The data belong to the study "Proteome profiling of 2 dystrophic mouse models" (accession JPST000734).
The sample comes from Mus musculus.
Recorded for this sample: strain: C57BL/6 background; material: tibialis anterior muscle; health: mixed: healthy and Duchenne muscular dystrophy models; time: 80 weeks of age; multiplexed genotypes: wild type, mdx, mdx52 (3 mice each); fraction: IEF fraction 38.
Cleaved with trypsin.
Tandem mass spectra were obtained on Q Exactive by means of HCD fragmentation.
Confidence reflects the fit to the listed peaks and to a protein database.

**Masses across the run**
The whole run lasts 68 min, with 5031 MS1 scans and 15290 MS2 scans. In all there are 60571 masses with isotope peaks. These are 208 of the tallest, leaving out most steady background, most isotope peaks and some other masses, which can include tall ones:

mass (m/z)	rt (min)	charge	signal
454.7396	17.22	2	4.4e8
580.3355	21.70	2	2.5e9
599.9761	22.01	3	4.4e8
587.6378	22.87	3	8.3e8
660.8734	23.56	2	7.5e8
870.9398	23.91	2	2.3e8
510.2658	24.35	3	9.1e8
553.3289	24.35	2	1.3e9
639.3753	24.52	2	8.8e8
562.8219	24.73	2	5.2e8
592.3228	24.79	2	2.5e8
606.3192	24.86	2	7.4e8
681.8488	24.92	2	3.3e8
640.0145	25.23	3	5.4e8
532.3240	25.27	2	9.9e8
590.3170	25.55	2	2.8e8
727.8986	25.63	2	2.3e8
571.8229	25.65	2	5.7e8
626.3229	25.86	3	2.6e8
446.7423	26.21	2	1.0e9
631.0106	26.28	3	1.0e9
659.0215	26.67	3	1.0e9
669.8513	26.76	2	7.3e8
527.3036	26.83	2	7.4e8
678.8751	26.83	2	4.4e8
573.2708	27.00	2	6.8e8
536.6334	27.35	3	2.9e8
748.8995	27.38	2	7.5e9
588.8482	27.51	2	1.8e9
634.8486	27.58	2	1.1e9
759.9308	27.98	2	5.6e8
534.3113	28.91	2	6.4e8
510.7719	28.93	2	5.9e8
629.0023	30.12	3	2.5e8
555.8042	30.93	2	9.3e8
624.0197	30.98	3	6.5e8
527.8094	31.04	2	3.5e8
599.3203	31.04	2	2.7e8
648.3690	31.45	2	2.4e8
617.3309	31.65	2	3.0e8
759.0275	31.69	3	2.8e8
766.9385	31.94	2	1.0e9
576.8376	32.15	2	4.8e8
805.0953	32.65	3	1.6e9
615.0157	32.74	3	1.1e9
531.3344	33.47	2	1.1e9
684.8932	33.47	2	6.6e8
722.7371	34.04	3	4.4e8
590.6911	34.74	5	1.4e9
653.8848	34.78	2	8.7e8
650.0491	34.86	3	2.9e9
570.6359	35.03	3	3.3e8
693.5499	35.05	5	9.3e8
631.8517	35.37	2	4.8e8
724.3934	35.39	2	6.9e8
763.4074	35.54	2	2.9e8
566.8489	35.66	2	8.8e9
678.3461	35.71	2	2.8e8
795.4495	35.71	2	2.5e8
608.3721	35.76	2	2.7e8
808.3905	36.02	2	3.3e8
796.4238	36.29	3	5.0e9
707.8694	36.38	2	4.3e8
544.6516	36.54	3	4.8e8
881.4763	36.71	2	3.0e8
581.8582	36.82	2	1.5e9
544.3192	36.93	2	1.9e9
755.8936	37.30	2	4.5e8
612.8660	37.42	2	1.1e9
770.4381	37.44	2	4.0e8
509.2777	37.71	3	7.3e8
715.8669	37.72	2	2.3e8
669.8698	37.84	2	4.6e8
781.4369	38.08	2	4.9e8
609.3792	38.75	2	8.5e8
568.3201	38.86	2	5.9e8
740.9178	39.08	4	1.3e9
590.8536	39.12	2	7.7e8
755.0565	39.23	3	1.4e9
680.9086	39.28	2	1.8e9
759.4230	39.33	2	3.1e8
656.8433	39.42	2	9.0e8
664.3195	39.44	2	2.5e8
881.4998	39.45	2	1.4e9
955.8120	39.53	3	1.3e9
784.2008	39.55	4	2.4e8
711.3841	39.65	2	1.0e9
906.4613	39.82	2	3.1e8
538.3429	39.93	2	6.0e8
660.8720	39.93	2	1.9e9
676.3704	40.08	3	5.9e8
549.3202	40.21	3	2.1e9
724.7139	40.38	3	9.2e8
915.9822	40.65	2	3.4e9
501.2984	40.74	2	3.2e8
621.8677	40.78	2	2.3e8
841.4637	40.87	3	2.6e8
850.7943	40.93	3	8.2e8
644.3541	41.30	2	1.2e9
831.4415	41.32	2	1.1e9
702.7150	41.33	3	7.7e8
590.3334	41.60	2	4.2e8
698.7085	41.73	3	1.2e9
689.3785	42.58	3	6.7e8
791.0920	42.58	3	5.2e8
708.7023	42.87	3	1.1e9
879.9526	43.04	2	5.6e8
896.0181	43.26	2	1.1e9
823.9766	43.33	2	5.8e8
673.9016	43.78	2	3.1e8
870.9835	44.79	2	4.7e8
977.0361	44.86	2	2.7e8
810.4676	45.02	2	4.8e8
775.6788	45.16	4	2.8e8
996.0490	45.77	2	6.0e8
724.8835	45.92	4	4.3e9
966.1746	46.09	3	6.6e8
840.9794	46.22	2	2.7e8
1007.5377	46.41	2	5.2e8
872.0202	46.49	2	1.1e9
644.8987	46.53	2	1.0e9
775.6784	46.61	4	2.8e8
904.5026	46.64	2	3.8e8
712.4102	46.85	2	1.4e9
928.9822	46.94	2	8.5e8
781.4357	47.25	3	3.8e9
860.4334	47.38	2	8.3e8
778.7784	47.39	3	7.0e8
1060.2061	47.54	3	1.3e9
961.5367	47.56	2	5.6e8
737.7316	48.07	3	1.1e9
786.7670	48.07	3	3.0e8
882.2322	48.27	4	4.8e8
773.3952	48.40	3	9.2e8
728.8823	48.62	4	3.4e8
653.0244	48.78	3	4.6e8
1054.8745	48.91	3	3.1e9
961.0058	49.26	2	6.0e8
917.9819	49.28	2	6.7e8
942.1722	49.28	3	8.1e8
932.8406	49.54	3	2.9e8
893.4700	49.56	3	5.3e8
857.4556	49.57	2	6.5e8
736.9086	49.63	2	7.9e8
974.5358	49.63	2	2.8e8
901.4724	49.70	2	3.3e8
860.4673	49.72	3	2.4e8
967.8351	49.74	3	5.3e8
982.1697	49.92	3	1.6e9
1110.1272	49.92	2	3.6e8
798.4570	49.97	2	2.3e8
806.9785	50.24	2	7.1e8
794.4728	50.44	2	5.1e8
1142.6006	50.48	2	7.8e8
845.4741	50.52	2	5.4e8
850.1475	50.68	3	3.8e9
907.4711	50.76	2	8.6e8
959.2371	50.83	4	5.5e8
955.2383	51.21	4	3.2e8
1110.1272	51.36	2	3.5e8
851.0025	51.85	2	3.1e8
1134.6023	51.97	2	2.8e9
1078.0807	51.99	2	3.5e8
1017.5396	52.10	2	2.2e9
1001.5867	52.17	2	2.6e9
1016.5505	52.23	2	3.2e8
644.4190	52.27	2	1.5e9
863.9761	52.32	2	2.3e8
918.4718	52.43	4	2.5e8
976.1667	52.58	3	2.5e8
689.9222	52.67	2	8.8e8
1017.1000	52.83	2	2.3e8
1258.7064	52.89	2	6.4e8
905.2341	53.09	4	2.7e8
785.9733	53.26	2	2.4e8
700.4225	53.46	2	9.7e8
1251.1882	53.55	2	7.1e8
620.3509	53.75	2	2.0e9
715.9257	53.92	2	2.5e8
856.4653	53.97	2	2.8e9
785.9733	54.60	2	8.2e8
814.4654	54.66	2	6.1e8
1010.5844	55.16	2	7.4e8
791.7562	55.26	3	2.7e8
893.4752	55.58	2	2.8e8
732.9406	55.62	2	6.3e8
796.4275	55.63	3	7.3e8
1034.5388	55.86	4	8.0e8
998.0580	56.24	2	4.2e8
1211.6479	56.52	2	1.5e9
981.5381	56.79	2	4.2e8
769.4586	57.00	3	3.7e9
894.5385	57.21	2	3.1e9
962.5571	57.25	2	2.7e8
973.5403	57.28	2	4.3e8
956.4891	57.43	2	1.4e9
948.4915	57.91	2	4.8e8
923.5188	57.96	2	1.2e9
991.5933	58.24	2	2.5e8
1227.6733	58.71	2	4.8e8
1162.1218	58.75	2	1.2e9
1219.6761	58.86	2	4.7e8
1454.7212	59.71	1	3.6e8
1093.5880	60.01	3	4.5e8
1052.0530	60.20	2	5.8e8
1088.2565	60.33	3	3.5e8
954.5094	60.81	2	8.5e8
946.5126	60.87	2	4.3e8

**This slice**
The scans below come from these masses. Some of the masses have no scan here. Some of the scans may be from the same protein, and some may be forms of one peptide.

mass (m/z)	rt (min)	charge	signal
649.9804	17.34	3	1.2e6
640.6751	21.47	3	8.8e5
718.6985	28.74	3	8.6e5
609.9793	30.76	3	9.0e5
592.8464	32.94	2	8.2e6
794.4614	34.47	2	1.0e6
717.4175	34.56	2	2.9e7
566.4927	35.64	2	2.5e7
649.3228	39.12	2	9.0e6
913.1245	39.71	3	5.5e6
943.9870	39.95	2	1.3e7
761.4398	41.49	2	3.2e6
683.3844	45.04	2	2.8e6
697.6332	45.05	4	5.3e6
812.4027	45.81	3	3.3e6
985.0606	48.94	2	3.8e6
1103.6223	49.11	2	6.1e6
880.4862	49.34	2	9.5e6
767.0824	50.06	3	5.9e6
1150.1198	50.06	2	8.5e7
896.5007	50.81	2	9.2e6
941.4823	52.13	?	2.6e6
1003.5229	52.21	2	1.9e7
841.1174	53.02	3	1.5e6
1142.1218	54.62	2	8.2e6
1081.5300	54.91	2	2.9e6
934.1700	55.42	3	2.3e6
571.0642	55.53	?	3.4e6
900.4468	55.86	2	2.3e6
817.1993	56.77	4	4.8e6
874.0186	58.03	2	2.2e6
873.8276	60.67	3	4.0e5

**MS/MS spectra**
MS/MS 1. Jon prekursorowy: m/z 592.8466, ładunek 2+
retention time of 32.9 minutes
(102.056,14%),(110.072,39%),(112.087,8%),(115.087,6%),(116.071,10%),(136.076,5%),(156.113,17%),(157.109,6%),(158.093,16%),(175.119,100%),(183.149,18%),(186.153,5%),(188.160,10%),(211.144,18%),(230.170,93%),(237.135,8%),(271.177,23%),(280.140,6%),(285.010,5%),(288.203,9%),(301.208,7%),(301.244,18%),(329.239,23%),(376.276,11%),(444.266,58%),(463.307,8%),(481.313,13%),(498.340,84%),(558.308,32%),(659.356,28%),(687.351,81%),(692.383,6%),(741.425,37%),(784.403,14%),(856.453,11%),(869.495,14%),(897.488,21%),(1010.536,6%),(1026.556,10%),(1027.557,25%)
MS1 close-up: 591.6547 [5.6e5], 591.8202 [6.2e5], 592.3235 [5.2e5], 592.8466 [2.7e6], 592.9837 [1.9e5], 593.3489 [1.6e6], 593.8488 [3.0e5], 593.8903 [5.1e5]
Putative IDs:
* (tmt)-VDNEPIIR - almost certain
Fragment matches:
102.056 → E immonium
112.087 → R-NH3 immonium
157.109 → y1-H2O
158.093 → y1-NH3
175.119 → y1
183.149 → internal-PI-CO
211.144 → internal-PI
230.170 → whole tag
271.177 → y2-NH3
288.203 → y2
301.244 → a1
329.239 → b1
444.266 → b2
481.313 → y4-NH3
498.340 → y4
558.308 → b3
659.356 → a4
687.351 → b4
741.425 → y6
784.403 → b5
856.453 → y7
869.495 → a6
897.488 → b6

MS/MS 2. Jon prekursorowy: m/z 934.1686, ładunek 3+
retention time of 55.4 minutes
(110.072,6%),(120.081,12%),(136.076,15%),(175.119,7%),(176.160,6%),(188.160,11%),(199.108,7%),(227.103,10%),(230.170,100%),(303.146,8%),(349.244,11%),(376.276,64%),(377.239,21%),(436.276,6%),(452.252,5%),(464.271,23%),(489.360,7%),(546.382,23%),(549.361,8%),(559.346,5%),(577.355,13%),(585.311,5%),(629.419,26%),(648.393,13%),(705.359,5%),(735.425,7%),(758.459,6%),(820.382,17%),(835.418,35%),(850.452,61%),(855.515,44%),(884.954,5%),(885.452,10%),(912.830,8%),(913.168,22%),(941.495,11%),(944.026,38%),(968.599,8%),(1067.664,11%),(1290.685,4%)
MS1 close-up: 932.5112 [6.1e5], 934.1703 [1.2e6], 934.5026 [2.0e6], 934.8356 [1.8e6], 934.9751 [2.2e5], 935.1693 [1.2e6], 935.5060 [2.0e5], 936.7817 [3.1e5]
Putative IDs:
* (tmt)-FSIASDYRLE(me)EDVLPEM(ox)GIK(tmt) - about even
* (tmt)-FSIASDYRLEE(me)DVLPEM(ox)GIK(tmt) - about even
* (tmt)-FSIASDYRLEED(me)VLPEM(ox)GIK(tmt) - less likely
The fragments leave the site open.
Fragment matches under the best match:
120.081 → F immonium
136.076 → Y immonium
199.108 → internal-PE-CO
227.103 → internal-PE
230.170 → whole tag
349.244 → a1
376.276 → y1
377.239 → b1
436.276 → a2
464.271 → b2
489.360 → y2
546.382 → y3
549.361 → a3
559.346 → b3-H2O
577.355 → b3
585.311 → b8(2+)
629.419 → y4-CH4SO
648.393 → b4
735.425 → b5
758.459 → y5-CH4SO
835.418 → b12(2+)
850.452 → b6
855.515 → y6-CH4SO
884.954 → b13(2+)
912.830 → parent-CH4SO(3+)
913.168 → parent-CH4SO(3+) 13C
941.495 → b14(2+)
968.599 → y7-CH4SO
1067.664 → y8-CH4SO

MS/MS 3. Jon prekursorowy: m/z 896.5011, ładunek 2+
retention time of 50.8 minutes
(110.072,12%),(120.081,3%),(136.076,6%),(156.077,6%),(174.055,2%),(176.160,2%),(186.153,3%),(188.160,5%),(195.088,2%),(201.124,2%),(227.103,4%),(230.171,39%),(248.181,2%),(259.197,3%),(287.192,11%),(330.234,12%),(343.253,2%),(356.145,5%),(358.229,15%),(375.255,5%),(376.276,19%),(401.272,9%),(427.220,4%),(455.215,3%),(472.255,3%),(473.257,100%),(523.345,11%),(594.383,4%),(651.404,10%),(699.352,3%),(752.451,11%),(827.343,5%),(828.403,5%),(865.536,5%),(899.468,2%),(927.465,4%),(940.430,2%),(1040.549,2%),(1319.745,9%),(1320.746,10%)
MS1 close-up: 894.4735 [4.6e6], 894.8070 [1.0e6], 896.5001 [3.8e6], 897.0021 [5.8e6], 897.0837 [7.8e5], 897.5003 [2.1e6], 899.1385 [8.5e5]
Putative IDs: no reliable match

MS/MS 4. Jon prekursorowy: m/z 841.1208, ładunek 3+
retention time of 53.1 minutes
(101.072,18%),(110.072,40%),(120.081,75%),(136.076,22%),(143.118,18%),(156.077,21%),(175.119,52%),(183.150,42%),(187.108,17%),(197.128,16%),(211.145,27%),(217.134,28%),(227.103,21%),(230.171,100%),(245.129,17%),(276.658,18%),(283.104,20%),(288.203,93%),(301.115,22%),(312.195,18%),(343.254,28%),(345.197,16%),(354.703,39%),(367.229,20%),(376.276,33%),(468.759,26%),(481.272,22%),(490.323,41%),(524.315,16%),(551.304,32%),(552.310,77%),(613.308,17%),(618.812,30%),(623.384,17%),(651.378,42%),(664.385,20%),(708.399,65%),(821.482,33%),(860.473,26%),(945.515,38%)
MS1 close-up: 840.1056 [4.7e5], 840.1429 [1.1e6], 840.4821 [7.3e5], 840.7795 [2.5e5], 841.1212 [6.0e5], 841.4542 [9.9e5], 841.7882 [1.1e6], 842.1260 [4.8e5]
Putative IDs:
* (tmt)-HGGAVGIDGQDVQLPFLQGDLR - almost certain
Fragment matches:
101.072 → Q immonium
110.072 → H immonium
120.081 → F immonium
175.119 → y1
183.150 → internal-LP-CO
211.145 → internal-LP
217.134 → internal-PF-CO
230.171 → whole tag
245.129 → internal-PF
276.658 → b4(2+)
288.203 → y2
301.115 → internal-DGQ
354.703 → b6(2+)
367.229 → b1
468.759 → b8(2+)
481.272 → b3
524.315 → a4
552.310 → b4
618.812 → b11(2+)
623.384 → a5
651.378 → b5
708.399 → b6
821.482 → b7
945.515 → y8

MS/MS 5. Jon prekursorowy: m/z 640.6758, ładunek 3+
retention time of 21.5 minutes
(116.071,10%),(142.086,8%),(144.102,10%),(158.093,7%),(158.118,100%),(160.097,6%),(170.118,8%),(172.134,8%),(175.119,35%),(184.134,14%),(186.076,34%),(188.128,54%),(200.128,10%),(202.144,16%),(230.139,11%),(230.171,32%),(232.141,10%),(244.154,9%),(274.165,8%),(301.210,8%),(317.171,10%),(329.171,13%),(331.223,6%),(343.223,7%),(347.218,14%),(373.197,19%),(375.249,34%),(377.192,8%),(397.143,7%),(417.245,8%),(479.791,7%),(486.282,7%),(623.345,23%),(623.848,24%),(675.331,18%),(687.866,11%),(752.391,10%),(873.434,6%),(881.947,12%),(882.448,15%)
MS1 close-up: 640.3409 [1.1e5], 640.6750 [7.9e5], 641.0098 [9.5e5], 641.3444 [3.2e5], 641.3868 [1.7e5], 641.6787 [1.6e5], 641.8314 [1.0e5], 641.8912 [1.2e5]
Putative IDs:
* (tmt)-AGNK(tmt)EATDEELER - almost certain
Fragment matches:
158.093 → y1-NH3
175.119 → y1
230.171 → whole tag
301.210 → b1
417.245 → y3
479.791 → b5(2+)
623.345 → b8(2+)
623.848 → b8(2+) 13C
675.331 → y5
687.866 → b9(2+)
752.391 → b10(2+)

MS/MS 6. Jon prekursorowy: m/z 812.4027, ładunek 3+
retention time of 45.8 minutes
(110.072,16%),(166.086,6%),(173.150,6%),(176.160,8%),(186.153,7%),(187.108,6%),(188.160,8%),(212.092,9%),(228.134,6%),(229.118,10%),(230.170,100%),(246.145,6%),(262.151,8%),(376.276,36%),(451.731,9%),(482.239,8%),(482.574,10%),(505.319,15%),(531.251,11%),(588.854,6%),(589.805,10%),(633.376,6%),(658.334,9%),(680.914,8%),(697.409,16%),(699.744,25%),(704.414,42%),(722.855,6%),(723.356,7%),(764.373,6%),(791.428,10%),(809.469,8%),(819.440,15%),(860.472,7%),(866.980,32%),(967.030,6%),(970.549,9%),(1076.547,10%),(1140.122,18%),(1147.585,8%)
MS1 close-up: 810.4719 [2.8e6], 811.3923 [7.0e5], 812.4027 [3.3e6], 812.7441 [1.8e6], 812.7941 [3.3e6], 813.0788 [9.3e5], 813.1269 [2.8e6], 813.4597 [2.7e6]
Putative IDs:
* (tmt)-TREGNDLYHEM(ox)IESGVINL - more likely than not
Fragment matches:
110.072 → H immonium
228.134 → y2-H2O
229.118 → y2-NH3
230.170 → whole tag
246.145 → y2
451.731 → b6(2+)
589.805 → b8(2+)
658.334 → b9(2+)
722.855 → b10(2+)
723.356 → b10(2+) 13C

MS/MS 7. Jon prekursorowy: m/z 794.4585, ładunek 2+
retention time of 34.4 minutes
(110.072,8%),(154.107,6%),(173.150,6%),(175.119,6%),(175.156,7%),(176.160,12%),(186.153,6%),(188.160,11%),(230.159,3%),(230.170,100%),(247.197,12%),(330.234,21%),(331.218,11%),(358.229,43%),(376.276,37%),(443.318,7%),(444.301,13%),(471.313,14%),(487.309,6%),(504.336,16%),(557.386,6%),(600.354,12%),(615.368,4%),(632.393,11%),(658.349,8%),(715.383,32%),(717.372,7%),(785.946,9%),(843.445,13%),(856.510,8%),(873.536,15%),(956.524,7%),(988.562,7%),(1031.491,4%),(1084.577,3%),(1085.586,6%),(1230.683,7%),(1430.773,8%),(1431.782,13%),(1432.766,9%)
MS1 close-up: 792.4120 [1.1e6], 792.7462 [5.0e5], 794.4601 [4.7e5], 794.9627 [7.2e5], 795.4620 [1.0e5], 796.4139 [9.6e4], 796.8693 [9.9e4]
Putative IDs:
* (tmt)-QLEDQLQQK(tmt) - almost certain
Fragment matches:
230.170 → whole tag
330.234 → a1
358.229 → b1
376.276 → y1
443.318 → a2
471.313 → b2
487.309 → y2-NH3
504.336 → y2
600.354 → b3
615.368 → y3-NH3
632.393 → y3
715.383 → b4
785.946 → parent-NH3(2+)
843.445 → b5
856.510 → y5-NH3
873.536 → y5
956.524 → b6
988.562 → y6
1084.577 → b7
1230.683 → y8

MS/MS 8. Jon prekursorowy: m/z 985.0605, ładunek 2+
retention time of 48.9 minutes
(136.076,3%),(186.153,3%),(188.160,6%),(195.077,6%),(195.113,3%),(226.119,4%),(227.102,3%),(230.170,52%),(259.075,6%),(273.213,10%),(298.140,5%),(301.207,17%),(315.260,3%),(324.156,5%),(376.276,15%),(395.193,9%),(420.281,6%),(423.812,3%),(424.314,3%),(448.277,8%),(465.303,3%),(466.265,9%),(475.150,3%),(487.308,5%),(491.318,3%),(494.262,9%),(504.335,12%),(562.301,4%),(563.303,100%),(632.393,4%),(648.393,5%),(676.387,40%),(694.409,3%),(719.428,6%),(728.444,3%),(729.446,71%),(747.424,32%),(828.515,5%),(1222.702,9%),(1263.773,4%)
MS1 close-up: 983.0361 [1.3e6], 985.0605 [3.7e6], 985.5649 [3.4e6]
Putative IDs:
* (tmt)-AFDLAPPEAVPQQK(tmt) - almost certain
Fragment matches:
195.113 → internal-PP
226.119 → internal-PQ
227.102 → internal-PE
230.170 → whole tag
273.213 → a1
298.140 → internal-PEA
301.207 → b1
324.156 → internal-PPE
376.276 → y1
395.193 → internal-APPE
420.281 → a2
448.277 → b2
487.308 → y2-NH3
494.262 → internal-PPEAV
504.335 → y2
563.303 → b3
632.393 → y3
648.393 → a4
676.387 → b4
719.428 → a5
729.446 → y4
747.424 → b5
828.515 → y5
1222.702 → y9

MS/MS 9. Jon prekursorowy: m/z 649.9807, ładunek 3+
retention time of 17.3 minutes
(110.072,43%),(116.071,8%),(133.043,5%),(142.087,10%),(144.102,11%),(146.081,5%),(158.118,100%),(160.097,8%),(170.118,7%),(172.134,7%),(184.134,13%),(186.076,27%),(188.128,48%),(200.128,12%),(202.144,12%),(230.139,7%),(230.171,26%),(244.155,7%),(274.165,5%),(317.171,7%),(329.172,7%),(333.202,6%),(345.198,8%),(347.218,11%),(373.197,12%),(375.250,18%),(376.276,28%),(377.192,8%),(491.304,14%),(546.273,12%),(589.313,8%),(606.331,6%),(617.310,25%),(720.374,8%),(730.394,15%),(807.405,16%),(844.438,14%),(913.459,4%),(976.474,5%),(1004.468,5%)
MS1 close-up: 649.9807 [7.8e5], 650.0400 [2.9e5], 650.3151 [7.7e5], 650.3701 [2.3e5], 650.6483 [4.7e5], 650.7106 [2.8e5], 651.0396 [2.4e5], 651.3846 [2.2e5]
Putative IDs:
* (tmt)-DNSALNC(cam)HSNDDK(tmt) - almost certain
Fragment matches:
110.072 → H immonium
133.043 → C(cam) immonium
230.171 → whole tag
345.198 → b1
376.276 → y1
491.304 → y2
546.273 → b3
589.313 → a4
606.331 → y3
617.310 → b4
720.374 → y4
730.394 → b5
807.405 → y5
844.438 → b6
976.474 → a7
1004.468 → b7

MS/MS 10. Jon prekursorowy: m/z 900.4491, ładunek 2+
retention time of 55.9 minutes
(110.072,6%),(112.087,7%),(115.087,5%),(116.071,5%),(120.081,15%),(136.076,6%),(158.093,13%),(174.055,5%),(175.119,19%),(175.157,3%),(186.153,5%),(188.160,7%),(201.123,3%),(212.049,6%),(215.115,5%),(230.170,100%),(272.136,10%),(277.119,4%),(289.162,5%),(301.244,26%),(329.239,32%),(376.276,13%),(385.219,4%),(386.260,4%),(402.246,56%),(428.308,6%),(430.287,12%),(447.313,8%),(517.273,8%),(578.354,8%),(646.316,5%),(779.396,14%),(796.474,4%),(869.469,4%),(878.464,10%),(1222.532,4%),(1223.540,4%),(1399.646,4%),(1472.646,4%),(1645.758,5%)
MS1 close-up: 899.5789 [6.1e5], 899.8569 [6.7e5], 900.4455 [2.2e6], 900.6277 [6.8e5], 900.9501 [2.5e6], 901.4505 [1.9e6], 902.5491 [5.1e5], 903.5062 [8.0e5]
Putative IDs:
* (tmt)-VTMW(diox)VFEEDIGGR - more likely than not
* (tmt)-VTM(diox)WVFEEDIGGR - less likely
The fragments leave the site open.
Fragment matches under the best match:
112.087 → R-NH3 immonium
120.081 → F immonium
158.093 → y1-NH3
175.119 → y1
215.115 → y2-NH3
230.170 → whole tag
272.136 → y3-NH3
277.119 → internal-FE
289.162 → y3
301.244 → a1
329.239 → b1
385.219 → y4-NH3
402.246 → y4
430.287 → b2
517.273 → y5
646.316 → y6
779.396 → b4
878.464 → b5
1222.532 → y10-NH3
1223.540 → y10-NH3 13C

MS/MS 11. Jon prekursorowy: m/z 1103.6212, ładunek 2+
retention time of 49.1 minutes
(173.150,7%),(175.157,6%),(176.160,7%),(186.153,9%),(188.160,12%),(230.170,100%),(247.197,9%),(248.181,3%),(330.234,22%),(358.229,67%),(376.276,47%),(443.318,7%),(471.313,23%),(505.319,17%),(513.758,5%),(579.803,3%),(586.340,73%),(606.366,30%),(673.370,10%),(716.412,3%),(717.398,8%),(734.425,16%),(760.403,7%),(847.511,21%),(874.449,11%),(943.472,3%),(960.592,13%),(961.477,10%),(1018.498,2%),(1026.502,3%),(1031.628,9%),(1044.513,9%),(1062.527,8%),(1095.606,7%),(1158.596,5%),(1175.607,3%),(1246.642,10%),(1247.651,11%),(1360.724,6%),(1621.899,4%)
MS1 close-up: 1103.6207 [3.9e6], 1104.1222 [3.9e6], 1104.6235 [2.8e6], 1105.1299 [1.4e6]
Putative IDs:
* (tmt)-QLDSSNSTIAILQTEK(tmt) - almost certain
Fragment matches:
230.170 → whole tag
330.234 → a1
358.229 → b1
376.276 → y1
443.318 → a2
471.313 → b2
505.319 → y2
586.340 → b3
606.366 → y3
673.370 → b4
716.412 → y4-H2O
717.398 → y4-NH3
734.425 → y4
760.403 → b5
847.511 → y5
874.449 → b6
943.472 → b7-H2O
960.592 → y6
961.477 → b7
1031.628 → y7
1044.513 → b8-H2O
1062.527 → b8
1158.596 → b9-NH3
1175.607 → b9
1246.642 → b10
1247.651 → b10 13C

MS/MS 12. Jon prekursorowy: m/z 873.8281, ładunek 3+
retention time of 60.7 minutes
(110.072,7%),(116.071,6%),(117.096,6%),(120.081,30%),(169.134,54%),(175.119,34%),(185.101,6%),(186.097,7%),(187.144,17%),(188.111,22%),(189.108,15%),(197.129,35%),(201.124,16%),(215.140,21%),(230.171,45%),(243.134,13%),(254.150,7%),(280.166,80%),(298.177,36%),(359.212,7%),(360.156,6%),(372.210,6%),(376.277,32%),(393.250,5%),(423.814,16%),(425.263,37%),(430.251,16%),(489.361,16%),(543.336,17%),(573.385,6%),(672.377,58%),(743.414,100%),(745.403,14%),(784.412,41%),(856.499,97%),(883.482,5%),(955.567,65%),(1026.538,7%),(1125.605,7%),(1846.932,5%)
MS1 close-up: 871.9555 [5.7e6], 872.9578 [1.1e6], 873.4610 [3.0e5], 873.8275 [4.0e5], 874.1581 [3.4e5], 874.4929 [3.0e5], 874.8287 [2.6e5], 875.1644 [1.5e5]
Putative IDs:
* (tmt)-EALEALVPVTIEVE(me)VPFDLHR - highly likely
Fragment matches:
110.072 → H immonium
120.081 → F immonium
169.134 → internal-VP-CO
175.119 → y1
187.144 → internal-TI-CO
197.129 → internal-VP
201.124 → internal-VT
215.140 → internal-TI
230.171 → whole tag
243.134 → internal-LE
280.166 → internal-PVT-H2O
298.177 → internal-PVT
359.212 → b1
360.156 → internal-PFD
425.263 → y3
430.251 → b2
543.336 → b3
672.377 → b4
743.414 → b5
784.412 → y6
856.499 → b6
883.482 → y7
955.567 → b7
1026.538 → y8
1125.605 → y9

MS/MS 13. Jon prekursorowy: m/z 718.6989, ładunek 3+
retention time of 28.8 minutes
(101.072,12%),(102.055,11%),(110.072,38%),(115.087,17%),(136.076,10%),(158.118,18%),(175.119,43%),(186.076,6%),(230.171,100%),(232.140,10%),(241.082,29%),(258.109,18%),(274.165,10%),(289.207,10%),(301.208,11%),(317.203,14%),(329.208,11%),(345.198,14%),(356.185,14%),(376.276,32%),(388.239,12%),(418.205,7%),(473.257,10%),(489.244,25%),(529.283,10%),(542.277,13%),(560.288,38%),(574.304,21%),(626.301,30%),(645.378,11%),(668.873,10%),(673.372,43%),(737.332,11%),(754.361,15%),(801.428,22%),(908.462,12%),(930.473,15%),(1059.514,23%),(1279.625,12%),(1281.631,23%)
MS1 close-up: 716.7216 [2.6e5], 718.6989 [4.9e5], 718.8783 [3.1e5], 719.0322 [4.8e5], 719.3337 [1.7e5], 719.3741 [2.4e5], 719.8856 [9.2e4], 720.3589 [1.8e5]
Putative IDs:
* (tmt)-DQSLQEELARQHANER picked at isotope +1 - more likely than not
* (tmt)-DQSLQEELARQ(deam)HANER - less likely
Deamidation and a 13C precursor both add about 1 Da.
Fragment matches under the best match:
101.072 → Q immonium
102.055 → E immonium
110.072 → H immonium
175.119 → y1
230.171 → whole tag
258.109 → internal-QE
317.203 → a1
345.198 → b1
418.205 → y3
473.257 → b2
489.244 → y4
542.277 → b3-H2O
560.288 → b3
626.301 → y5
645.378 → a4
673.372 → b4
737.332 → y6-NH3
754.361 → y6
801.428 → b5
930.473 → b6
1059.514 → b7

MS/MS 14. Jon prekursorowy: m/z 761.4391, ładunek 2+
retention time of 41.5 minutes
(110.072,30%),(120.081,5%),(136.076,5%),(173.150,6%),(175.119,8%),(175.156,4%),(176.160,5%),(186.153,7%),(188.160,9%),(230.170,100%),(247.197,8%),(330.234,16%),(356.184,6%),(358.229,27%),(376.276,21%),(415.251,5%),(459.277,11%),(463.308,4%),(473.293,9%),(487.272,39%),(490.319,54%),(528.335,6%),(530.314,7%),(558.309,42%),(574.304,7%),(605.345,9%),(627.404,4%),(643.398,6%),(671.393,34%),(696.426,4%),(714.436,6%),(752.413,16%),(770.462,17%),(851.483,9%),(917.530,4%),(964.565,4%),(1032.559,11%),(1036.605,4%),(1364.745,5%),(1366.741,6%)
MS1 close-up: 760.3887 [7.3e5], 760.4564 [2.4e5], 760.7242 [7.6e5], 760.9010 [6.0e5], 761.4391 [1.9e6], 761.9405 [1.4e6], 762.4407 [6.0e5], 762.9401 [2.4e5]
Putative IDs:
* (tmt)-QEALVFDNK(tmt) - almost certain
Fragment matches:
120.081 → F immonium
230.170 → whole tag
330.234 → a1
358.229 → b1
376.276 → y1
459.277 → a2
473.293 → y2-NH3
487.272 → b2
490.319 → y2
530.314 → a3
558.309 → b3
605.345 → y3
643.398 → a4
671.393 → b4
752.413 → y4
770.462 → b5
851.483 → y5
917.530 → b6
964.565 → y6
1032.559 → b7

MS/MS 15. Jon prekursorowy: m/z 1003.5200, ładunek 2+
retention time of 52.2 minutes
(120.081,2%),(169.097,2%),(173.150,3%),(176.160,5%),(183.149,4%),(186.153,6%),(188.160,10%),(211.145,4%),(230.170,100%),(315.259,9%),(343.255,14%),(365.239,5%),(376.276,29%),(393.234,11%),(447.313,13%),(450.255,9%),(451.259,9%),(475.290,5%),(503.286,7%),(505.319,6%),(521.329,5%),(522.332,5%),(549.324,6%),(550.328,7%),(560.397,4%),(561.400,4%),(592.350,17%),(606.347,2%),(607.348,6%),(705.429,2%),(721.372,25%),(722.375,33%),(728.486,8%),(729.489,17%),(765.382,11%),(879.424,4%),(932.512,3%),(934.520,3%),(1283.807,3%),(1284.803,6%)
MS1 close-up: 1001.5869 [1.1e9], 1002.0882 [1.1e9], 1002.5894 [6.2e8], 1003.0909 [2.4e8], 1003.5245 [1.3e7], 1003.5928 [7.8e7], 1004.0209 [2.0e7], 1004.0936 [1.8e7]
Putative IDs:
* (tmt)-LC(cam)FDNSFSTISEK(tmt) - almost certain
Fragment matches:
120.081 → F immonium
230.170 → whole tag
315.259 → a1
343.255 → b1
376.276 → y1
475.290 → a2
503.286 → b2
505.319 → y2
592.350 → y3
705.429 → y4
765.382 → b4
879.424 → b5

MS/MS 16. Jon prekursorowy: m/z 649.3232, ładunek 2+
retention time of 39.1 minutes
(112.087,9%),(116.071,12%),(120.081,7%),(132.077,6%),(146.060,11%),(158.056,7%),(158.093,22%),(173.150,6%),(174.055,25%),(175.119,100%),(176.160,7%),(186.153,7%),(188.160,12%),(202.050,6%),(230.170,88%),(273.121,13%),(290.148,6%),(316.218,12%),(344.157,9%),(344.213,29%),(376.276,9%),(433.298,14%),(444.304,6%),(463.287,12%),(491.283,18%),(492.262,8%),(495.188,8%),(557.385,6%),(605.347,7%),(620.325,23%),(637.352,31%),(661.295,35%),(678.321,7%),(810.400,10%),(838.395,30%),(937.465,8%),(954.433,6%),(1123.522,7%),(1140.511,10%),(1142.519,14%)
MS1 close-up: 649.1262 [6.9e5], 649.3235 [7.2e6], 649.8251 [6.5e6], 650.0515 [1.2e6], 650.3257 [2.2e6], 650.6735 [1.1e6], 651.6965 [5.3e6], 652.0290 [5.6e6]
Putative IDs:
* (tmt)-NFEW(diox)VADR - highly likely
Fragment matches:
112.087 → R-NH3 immonium
120.081 → F immonium
158.093 → y1-NH3
175.119 → y1
230.170 → whole tag
273.121 → y2-NH3
290.148 → y2
316.218 → a1
344.157 → y3-NH3
344.213 → b1
463.287 → a2
491.283 → b2
495.188 → internal-FEW(diox)
620.325 → b3
661.295 → y5-NH3
678.321 → y5
810.400 → a4
838.395 → b4
937.465 → b5
954.433 → y7
1123.522 → b7

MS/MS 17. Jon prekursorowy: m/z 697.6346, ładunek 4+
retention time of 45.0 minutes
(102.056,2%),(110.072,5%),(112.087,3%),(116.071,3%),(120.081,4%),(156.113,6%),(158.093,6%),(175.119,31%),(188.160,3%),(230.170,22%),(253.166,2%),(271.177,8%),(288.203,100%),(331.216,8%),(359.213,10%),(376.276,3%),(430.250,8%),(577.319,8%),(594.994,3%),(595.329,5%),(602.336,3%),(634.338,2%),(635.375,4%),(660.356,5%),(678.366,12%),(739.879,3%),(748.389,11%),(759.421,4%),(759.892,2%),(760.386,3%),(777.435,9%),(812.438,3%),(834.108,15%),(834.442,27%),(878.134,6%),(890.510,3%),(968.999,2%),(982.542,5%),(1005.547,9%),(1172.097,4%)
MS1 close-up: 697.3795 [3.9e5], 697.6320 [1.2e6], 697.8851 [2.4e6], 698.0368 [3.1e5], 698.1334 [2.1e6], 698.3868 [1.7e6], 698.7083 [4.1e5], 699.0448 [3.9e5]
Putative IDs:
* (tmt)-EAFTVIDQNRDGIID(-h2o)K(tmt)EDLR - about even
* (tmt)-EAFTVIDQNRDGIIDK(tmt)ED(-h2o)LR - about even
* (tmt)-EAFTVIDQNRDGIIDK(tmt)E(-h2o)DLR - less likely
The fragments leave the site open.
Fragment matches under the best match:
102.056 → E immonium
112.087 → R-NH3 immonium
120.081 → F immonium
158.093 → y1-NH3
175.119 → y1
230.170 → whole tag
271.177 → y2-NH3
288.203 → y2
331.216 → a1
359.213 → b1
430.250 → b2
577.319 → b3
594.994 → y13(3+)
595.329 → y13(3+) 13C
602.336 → internal-K(tmt)ED
635.375 → y9(2+)
660.356 → b4-H2O
678.366 → b4
759.421 → b5-H2O
759.892 → b11(2+)
777.435 → b5
834.108 → b18(3+)
834.442 → b18(3+) 13C
1005.547 → b7

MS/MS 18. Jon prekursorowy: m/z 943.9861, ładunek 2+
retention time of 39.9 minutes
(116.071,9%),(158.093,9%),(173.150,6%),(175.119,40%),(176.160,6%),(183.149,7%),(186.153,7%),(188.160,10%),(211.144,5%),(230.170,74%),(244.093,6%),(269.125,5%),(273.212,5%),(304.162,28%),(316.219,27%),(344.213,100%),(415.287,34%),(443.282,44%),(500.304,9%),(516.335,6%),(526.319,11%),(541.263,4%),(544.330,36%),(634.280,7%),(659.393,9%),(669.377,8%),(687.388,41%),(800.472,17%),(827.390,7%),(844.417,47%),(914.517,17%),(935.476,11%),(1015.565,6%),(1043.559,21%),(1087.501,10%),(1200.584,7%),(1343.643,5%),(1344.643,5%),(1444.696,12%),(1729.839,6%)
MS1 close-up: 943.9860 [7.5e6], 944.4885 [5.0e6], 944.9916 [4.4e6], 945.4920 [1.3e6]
Putative IDs:
* (tmt)-NVTE(me)LNEPLSNEER - highly likely
Fragment matches:
158.093 → y1-NH3
175.119 → y1
183.149 → internal-PL-CO
211.144 → internal-PL
230.170 → whole tag
244.093 → internal-NE
304.162 → y2
316.219 → a1
344.213 → b1
415.287 → a2
443.282 → b2
516.335 → a3
526.319 → b3-H2O
541.263 → internal-PLSNE
544.330 → b3
634.280 → y5
659.393 → a4
669.377 → b4-H2O
687.388 → b4
800.472 → b5
827.390 → y7-NH3
844.417 → y7
914.517 → b6
935.476 → parent-NH3(2+)
1015.565 → a7
1043.559 → b7
1087.501 → y9
1200.584 → y10
1343.643 → y11
1344.643 → y11 13C
1444.696 → y12

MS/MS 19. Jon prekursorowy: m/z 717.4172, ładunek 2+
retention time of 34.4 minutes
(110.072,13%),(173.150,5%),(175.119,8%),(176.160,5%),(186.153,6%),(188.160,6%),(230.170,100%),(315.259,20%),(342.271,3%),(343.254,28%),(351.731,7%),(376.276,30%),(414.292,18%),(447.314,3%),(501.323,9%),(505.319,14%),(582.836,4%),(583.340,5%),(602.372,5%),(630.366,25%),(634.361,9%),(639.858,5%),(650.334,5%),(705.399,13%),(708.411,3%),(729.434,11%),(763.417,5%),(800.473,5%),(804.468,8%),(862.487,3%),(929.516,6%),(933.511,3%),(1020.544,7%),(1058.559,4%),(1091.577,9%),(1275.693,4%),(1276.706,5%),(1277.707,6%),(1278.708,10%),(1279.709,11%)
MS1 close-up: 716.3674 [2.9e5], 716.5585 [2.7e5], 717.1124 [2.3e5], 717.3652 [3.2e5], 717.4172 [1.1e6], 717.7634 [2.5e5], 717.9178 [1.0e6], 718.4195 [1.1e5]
Putative IDs:
* (tmt)-IASEVAEEK(tmt) - almost certain
Fragment matches:
230.170 → whole tag
315.259 → a1
343.254 → b1
376.276 → y1
414.292 → b2
501.323 → b3
505.319 → y2
602.372 → a4
630.366 → b4
634.361 → y3
705.399 → y4
708.411 → parent-H2O(2+)
729.434 → b5
800.473 → b6
804.468 → y5
929.516 → b7
933.511 → y6
1020.544 → y7
1058.559 → b8
1091.577 → y8

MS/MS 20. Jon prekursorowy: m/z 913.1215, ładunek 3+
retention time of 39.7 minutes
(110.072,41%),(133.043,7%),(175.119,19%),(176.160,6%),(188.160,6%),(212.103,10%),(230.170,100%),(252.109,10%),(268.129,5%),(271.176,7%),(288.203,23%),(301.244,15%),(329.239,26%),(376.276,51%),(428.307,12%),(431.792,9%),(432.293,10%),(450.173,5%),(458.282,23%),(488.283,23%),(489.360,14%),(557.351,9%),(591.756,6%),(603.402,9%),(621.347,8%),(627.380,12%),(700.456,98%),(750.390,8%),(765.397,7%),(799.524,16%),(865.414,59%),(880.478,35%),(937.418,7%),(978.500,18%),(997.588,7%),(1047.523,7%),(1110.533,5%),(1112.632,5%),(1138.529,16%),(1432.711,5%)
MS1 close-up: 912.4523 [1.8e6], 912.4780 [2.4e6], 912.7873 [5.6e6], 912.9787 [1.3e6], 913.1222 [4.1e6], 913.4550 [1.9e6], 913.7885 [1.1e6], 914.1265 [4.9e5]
Putative IDs:
* (tmt)-K(succ)YEDIC(cam)PSTHNM(ox)DVPNIK(tmt) picked at isotope +2 - more likely than not
Fragment matches:
110.072 → H immonium
133.043 → C(cam) immonium
212.103 → internal-PN
230.170 → whole tag
252.109 → internal-HN
376.276 → y1
458.282 → b1
489.360 → y2
603.402 → y3
621.347 → b2
700.456 → y4
750.390 → b3
799.524 → y5
865.414 → b4
978.500 → b5
997.588 → y7-CH4SO
1110.533 → a6
1138.529 → b6

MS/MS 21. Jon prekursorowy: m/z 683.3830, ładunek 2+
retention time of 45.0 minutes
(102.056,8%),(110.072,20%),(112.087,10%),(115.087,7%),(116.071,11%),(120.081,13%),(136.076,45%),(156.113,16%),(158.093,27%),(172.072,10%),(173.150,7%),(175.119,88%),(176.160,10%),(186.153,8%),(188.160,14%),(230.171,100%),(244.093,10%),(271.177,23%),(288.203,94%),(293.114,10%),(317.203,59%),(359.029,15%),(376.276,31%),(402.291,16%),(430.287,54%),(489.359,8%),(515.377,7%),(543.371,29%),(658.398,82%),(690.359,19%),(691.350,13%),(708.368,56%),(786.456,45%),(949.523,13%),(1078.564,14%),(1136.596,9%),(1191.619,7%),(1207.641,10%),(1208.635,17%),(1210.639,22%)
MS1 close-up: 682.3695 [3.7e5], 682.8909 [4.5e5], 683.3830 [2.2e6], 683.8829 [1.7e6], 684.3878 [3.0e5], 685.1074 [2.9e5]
Putative IDs:
* (tmt)-SIIDQYELR - almost certain
Fragment matches:
102.056 → E immonium
112.087 → R-NH3 immonium
136.076 → Y immonium
158.093 → y1-NH3
175.119 → y1
230.171 → whole tag
244.093 → internal-DQ
271.177 → y2-NH3
288.203 → y2
293.114 → internal-YE
317.203 → b1
402.291 → a2
430.287 → b2
515.377 → a3
543.371 → b3
658.398 → b4
690.359 → y5-H2O
708.368 → y5
786.456 → b5
949.523 → b6
1078.564 → b7

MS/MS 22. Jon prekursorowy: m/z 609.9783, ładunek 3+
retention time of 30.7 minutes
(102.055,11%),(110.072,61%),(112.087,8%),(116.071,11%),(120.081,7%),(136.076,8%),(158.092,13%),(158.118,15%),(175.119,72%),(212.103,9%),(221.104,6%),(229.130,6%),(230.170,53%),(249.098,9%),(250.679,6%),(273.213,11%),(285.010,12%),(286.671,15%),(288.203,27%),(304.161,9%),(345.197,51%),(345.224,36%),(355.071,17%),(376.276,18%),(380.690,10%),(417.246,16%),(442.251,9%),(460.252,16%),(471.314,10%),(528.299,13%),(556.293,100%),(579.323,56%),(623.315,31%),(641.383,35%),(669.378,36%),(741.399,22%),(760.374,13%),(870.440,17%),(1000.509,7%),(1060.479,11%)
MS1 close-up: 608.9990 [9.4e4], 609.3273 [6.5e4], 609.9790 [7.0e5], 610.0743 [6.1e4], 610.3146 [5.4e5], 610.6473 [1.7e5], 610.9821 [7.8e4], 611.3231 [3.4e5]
Putative IDs:
* (tmt)-DPNIVGNEHYDVAR - almost certain
Fragment matches:
102.055 → E immonium
110.072 → H immonium
112.087 → R-NH3 immonium
136.076 → Y immonium
158.092 → y1-NH3
175.119 → y1
212.103 → internal-PN
229.130 → y2-NH3
230.170 → whole tag
345.197 → b1
345.224 → y3
380.690 → y6(2+)
442.251 → b2
460.252 → y4
528.299 → a3
556.293 → b3
623.315 → y5
641.383 → a4
669.378 → b4
760.374 → y6
1060.479 → y9

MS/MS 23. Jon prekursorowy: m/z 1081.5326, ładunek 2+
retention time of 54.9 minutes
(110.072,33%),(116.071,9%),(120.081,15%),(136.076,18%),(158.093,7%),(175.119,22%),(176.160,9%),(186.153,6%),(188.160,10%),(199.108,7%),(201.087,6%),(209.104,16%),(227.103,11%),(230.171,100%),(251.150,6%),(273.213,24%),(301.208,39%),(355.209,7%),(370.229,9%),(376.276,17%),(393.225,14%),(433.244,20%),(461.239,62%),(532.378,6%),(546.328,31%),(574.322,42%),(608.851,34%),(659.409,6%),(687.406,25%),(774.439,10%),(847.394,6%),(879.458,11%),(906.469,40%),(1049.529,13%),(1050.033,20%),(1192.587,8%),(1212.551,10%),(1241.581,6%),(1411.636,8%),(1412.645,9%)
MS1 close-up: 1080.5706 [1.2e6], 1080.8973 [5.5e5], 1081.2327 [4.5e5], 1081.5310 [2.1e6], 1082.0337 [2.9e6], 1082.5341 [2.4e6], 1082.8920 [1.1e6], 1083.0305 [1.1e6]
Putative IDs:
* (tmt)-AC(cam)LISM(ox)GYDLGE(me)AEFAR - about even
* (tmt)-AC(cam)LISM(ox)GYDLGEAE(me)FAR - about even
The fragments leave the site open.
Fragment matches under the best match:
120.081 → F immonium
136.076 → Y immonium
158.093 → y1-NH3
175.119 → y1
201.087 → internal-GE(me)
230.171 → whole tag
273.213 → a1
301.208 → b1
393.225 → y3
433.244 → a2
461.239 → b2
546.328 → a3
574.322 → b3
659.409 → a4
687.406 → b4
774.439 → b5
906.469 → y8
1049.529 → parent-CH4SO(2+)
1050.033 → parent-CH4SO(2+) 13C
1192.587 → b9-CH4SO
1241.581 → y11

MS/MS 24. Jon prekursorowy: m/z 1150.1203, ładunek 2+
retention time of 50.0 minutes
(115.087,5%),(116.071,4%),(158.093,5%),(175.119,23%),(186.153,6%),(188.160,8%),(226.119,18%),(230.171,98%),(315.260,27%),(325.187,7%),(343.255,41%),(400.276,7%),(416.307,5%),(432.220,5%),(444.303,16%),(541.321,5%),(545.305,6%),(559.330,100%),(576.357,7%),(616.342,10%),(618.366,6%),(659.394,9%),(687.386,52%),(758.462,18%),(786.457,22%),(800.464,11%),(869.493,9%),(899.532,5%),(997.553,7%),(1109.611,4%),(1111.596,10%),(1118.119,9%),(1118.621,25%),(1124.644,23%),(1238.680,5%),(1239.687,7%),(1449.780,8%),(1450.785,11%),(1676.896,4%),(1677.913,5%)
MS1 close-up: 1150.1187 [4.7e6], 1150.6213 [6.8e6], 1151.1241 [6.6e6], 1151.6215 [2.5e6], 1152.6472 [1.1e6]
Putative IDs:
* (tmt)-LTDQVM(ox)QNPQVLAALQER - almost certain
Fragment matches:
158.093 → y1-NH3
175.119 → y1
226.119 → internal-PQ
230.171 → whole tag
315.260 → a1
325.187 → internal-PQV
343.255 → b1
416.307 → a2
432.220 → y3
444.303 → b2
541.321 → b3-H2O
545.305 → y4
559.330 → b3
616.342 → y5
659.394 → a4
687.386 → b4
758.462 → a5
786.457 → b5
800.464 → y7
869.493 → b6-CH4SO
899.532 → y8
997.553 → b7-CH4SO
1111.596 → b8-CH4SO
1118.119 → parent-CH4SO(2+)
1124.644 → y10
1238.680 → y11
1239.687 → y11 13C
1449.780 → y13-CH4SO
1450.785 → y13-CH4SO 13C

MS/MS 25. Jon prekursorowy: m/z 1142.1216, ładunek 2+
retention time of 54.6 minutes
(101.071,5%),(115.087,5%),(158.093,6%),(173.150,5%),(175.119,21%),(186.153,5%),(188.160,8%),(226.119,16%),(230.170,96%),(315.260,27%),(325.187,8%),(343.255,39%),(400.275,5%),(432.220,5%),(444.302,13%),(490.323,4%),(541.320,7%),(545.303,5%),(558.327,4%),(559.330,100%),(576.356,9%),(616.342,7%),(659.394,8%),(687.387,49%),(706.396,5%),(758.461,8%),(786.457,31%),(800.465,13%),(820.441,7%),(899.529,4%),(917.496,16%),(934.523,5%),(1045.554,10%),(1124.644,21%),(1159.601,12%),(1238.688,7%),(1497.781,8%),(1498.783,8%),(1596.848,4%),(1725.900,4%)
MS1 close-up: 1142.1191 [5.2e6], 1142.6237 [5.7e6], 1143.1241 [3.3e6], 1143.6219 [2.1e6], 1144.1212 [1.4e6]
Relative to scan 24, the neutral mass is about 16.00 Da lighter. Recurring here: scan 24's y1, y3, y4, y5, y7, y8, y10 and y11.
Putative IDs:
* (tmt)-LTDQVMQNPQVLAALQER - highly likely
Fragment matches:
101.071 → Q immonium
158.093 → y1-NH3
175.119 → y1
226.119 → internal-PQ
230.170 → whole tag
315.260 → a1
325.187 → internal-PQV
343.255 → b1
432.220 → y3
444.302 → b2
541.320 → b3-H2O
545.303 → y4
559.330 → b3
616.342 → y5
659.394 → a4
687.387 → b4
758.461 → a5
786.457 → b5
800.465 → y7
899.529 → y8
917.496 → b6
1045.554 → b7
1124.644 → y10
1159.601 → b8
1238.688 → y11
1497.781 → y13
1498.783 → y13 13C

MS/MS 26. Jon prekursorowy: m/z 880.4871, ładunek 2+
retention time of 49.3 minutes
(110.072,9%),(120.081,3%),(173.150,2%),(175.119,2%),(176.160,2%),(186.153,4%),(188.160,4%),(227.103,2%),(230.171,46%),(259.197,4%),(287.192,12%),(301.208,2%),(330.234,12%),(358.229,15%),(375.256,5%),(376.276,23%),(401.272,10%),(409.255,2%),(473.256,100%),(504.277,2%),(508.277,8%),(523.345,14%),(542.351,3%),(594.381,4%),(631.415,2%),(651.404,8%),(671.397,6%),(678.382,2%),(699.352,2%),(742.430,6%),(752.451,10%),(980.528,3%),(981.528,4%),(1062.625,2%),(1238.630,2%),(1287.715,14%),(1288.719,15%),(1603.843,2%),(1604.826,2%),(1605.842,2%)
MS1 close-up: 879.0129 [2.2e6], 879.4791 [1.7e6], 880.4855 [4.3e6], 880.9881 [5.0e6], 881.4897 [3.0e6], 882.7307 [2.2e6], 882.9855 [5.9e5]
Putative IDs:
* (tmt)-GADPED(-h2o)VITGAFK(tmt) - highly likely
Fragment matches:
120.081 → F immonium
227.103 → internal-PE
230.171 → whole tag
259.197 → a1
287.192 → b1
330.234 → a2
358.229 → b2
376.276 → y1
473.256 → b3
523.345 → y2
594.381 → y3
651.404 → y4
699.352 → b5
752.451 → y5
1287.715 → y10
1288.719 → y10 13C

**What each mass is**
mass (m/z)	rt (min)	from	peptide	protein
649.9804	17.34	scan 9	(tmt)-DNSALNC(cam)HSNDDK(tmt)	Hectd1
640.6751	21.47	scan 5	(tmt)-AGNK(tmt)EATDEELER	Cul4a
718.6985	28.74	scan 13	(tmt)-DQSLQEELARQHANER picked at isotope +1 (uncertain)	Actn2
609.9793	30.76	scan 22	(tmt)-DPNIVGNEHYDVAR	Atp5f1b
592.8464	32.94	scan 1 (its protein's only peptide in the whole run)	(tmt)-VDNEPIIR	Rasa4 (rests on one peptide)
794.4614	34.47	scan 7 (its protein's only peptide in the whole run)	(tmt)-QLEDQLQQK(tmt)	Golgb1 (rests on one peptide)
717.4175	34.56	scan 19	(tmt)-IASEVAEEK(tmt)	Gpd1
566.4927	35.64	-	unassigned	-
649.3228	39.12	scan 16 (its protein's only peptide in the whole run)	(tmt)-NFEW(diox)VADR	Paics (rests on one peptide)
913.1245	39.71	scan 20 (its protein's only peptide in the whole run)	(tmt)-K(succ)YEDIC(cam)PSTHNM(ox)DVPNIK(tmt) picked at isotope +2 (uncertain)	Eif5a (or a close relative), if the peptide is right (rests on one peptide)
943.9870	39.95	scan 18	(tmt)-NVTE(me)LNEPLSNEER	Ywhag
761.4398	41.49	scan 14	(tmt)-QEALVFDNK(tmt)	Actn2
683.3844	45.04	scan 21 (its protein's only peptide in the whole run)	(tmt)-SIIDQYELR	Txlnb (rests on one peptide)
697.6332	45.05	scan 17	(tmt)-EAFTVIDQNRDGIID(-h2o)K(tmt)EDLR (site uncertain)	Myl11
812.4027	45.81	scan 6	(tmt)-TREGNDLYHEM(ox)IESGVINL (uncertain)	Atp5f1b, if the peptide is right
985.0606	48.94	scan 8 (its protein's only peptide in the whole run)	(tmt)-AFDLAPPEAVPQQK(tmt)	Pgm2 (rests on one peptide)
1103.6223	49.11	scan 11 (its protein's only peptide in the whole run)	(tmt)-QLDSSNSTIAILQTEK(tmt)	Uso1 (rests on one peptide)
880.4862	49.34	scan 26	(tmt)-GADPED(-h2o)VITGAFK(tmt)	Myl11
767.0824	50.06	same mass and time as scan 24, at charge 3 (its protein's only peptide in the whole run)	(tmt)-LTDQVM(ox)QNPQVLAALQER	Nap1l4 (rests on one peptide)
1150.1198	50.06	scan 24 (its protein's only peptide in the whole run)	(tmt)-LTDQVM(ox)QNPQVLAALQER	Nap1l4 (rests on one peptide)
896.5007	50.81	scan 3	unassigned	-
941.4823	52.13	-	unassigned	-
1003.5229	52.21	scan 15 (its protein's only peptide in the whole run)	(tmt)-LC(cam)FDNSFSTISEK(tmt)	Tmed1 (rests on one peptide)
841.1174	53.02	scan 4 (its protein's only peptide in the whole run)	(tmt)-HGGAVGIDGQDVQLPFLQGDLR	Vwf (rests on one peptide)
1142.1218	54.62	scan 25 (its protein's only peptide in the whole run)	(tmt)-LTDQVMQNPQVLAALQER	Nap1l4 (rests on one peptide)
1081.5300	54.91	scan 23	(tmt)-AC(cam)LISM(ox)GYDLGE(me)AEFAR (site uncertain)	Actn2
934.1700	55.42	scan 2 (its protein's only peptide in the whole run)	(tmt)-FSIASDYRLE(me)EDVLPEM(ox)GIK(tmt) (site uncertain)	Serpina3k (rests on one peptide)
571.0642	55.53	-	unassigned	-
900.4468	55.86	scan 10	(tmt)-VTMW(diox)VFEEDIGGR (site uncertain)	Gpd1
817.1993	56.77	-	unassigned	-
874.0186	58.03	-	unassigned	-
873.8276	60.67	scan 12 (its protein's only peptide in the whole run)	(tmt)-EALEALVPVTIEVE(me)VPFDLHR	Hdlbp (rests on one peptide)

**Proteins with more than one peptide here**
- Scans 10 and 19: 2 peptides of Glycerol-3-phosphate dehydrogenase [NAD(+)], cytoplasmic (Gpd1, P13707). These scans cover residues 36-48 and 152-160 of its 349 residues.
- Scans 13, 14 and 23: 3 peptides of Alpha-actinin-2 (Actn2, Q9JI91). These scans cover residues 622-637, 703-711 and 780-796 of its 894 residues.
- Scans 17 and 26: 2 peptides of Myosin regulatory light chain 11 (Myl11, P97457). These scans cover residues 32-51 and 93-105 of its 169 residues.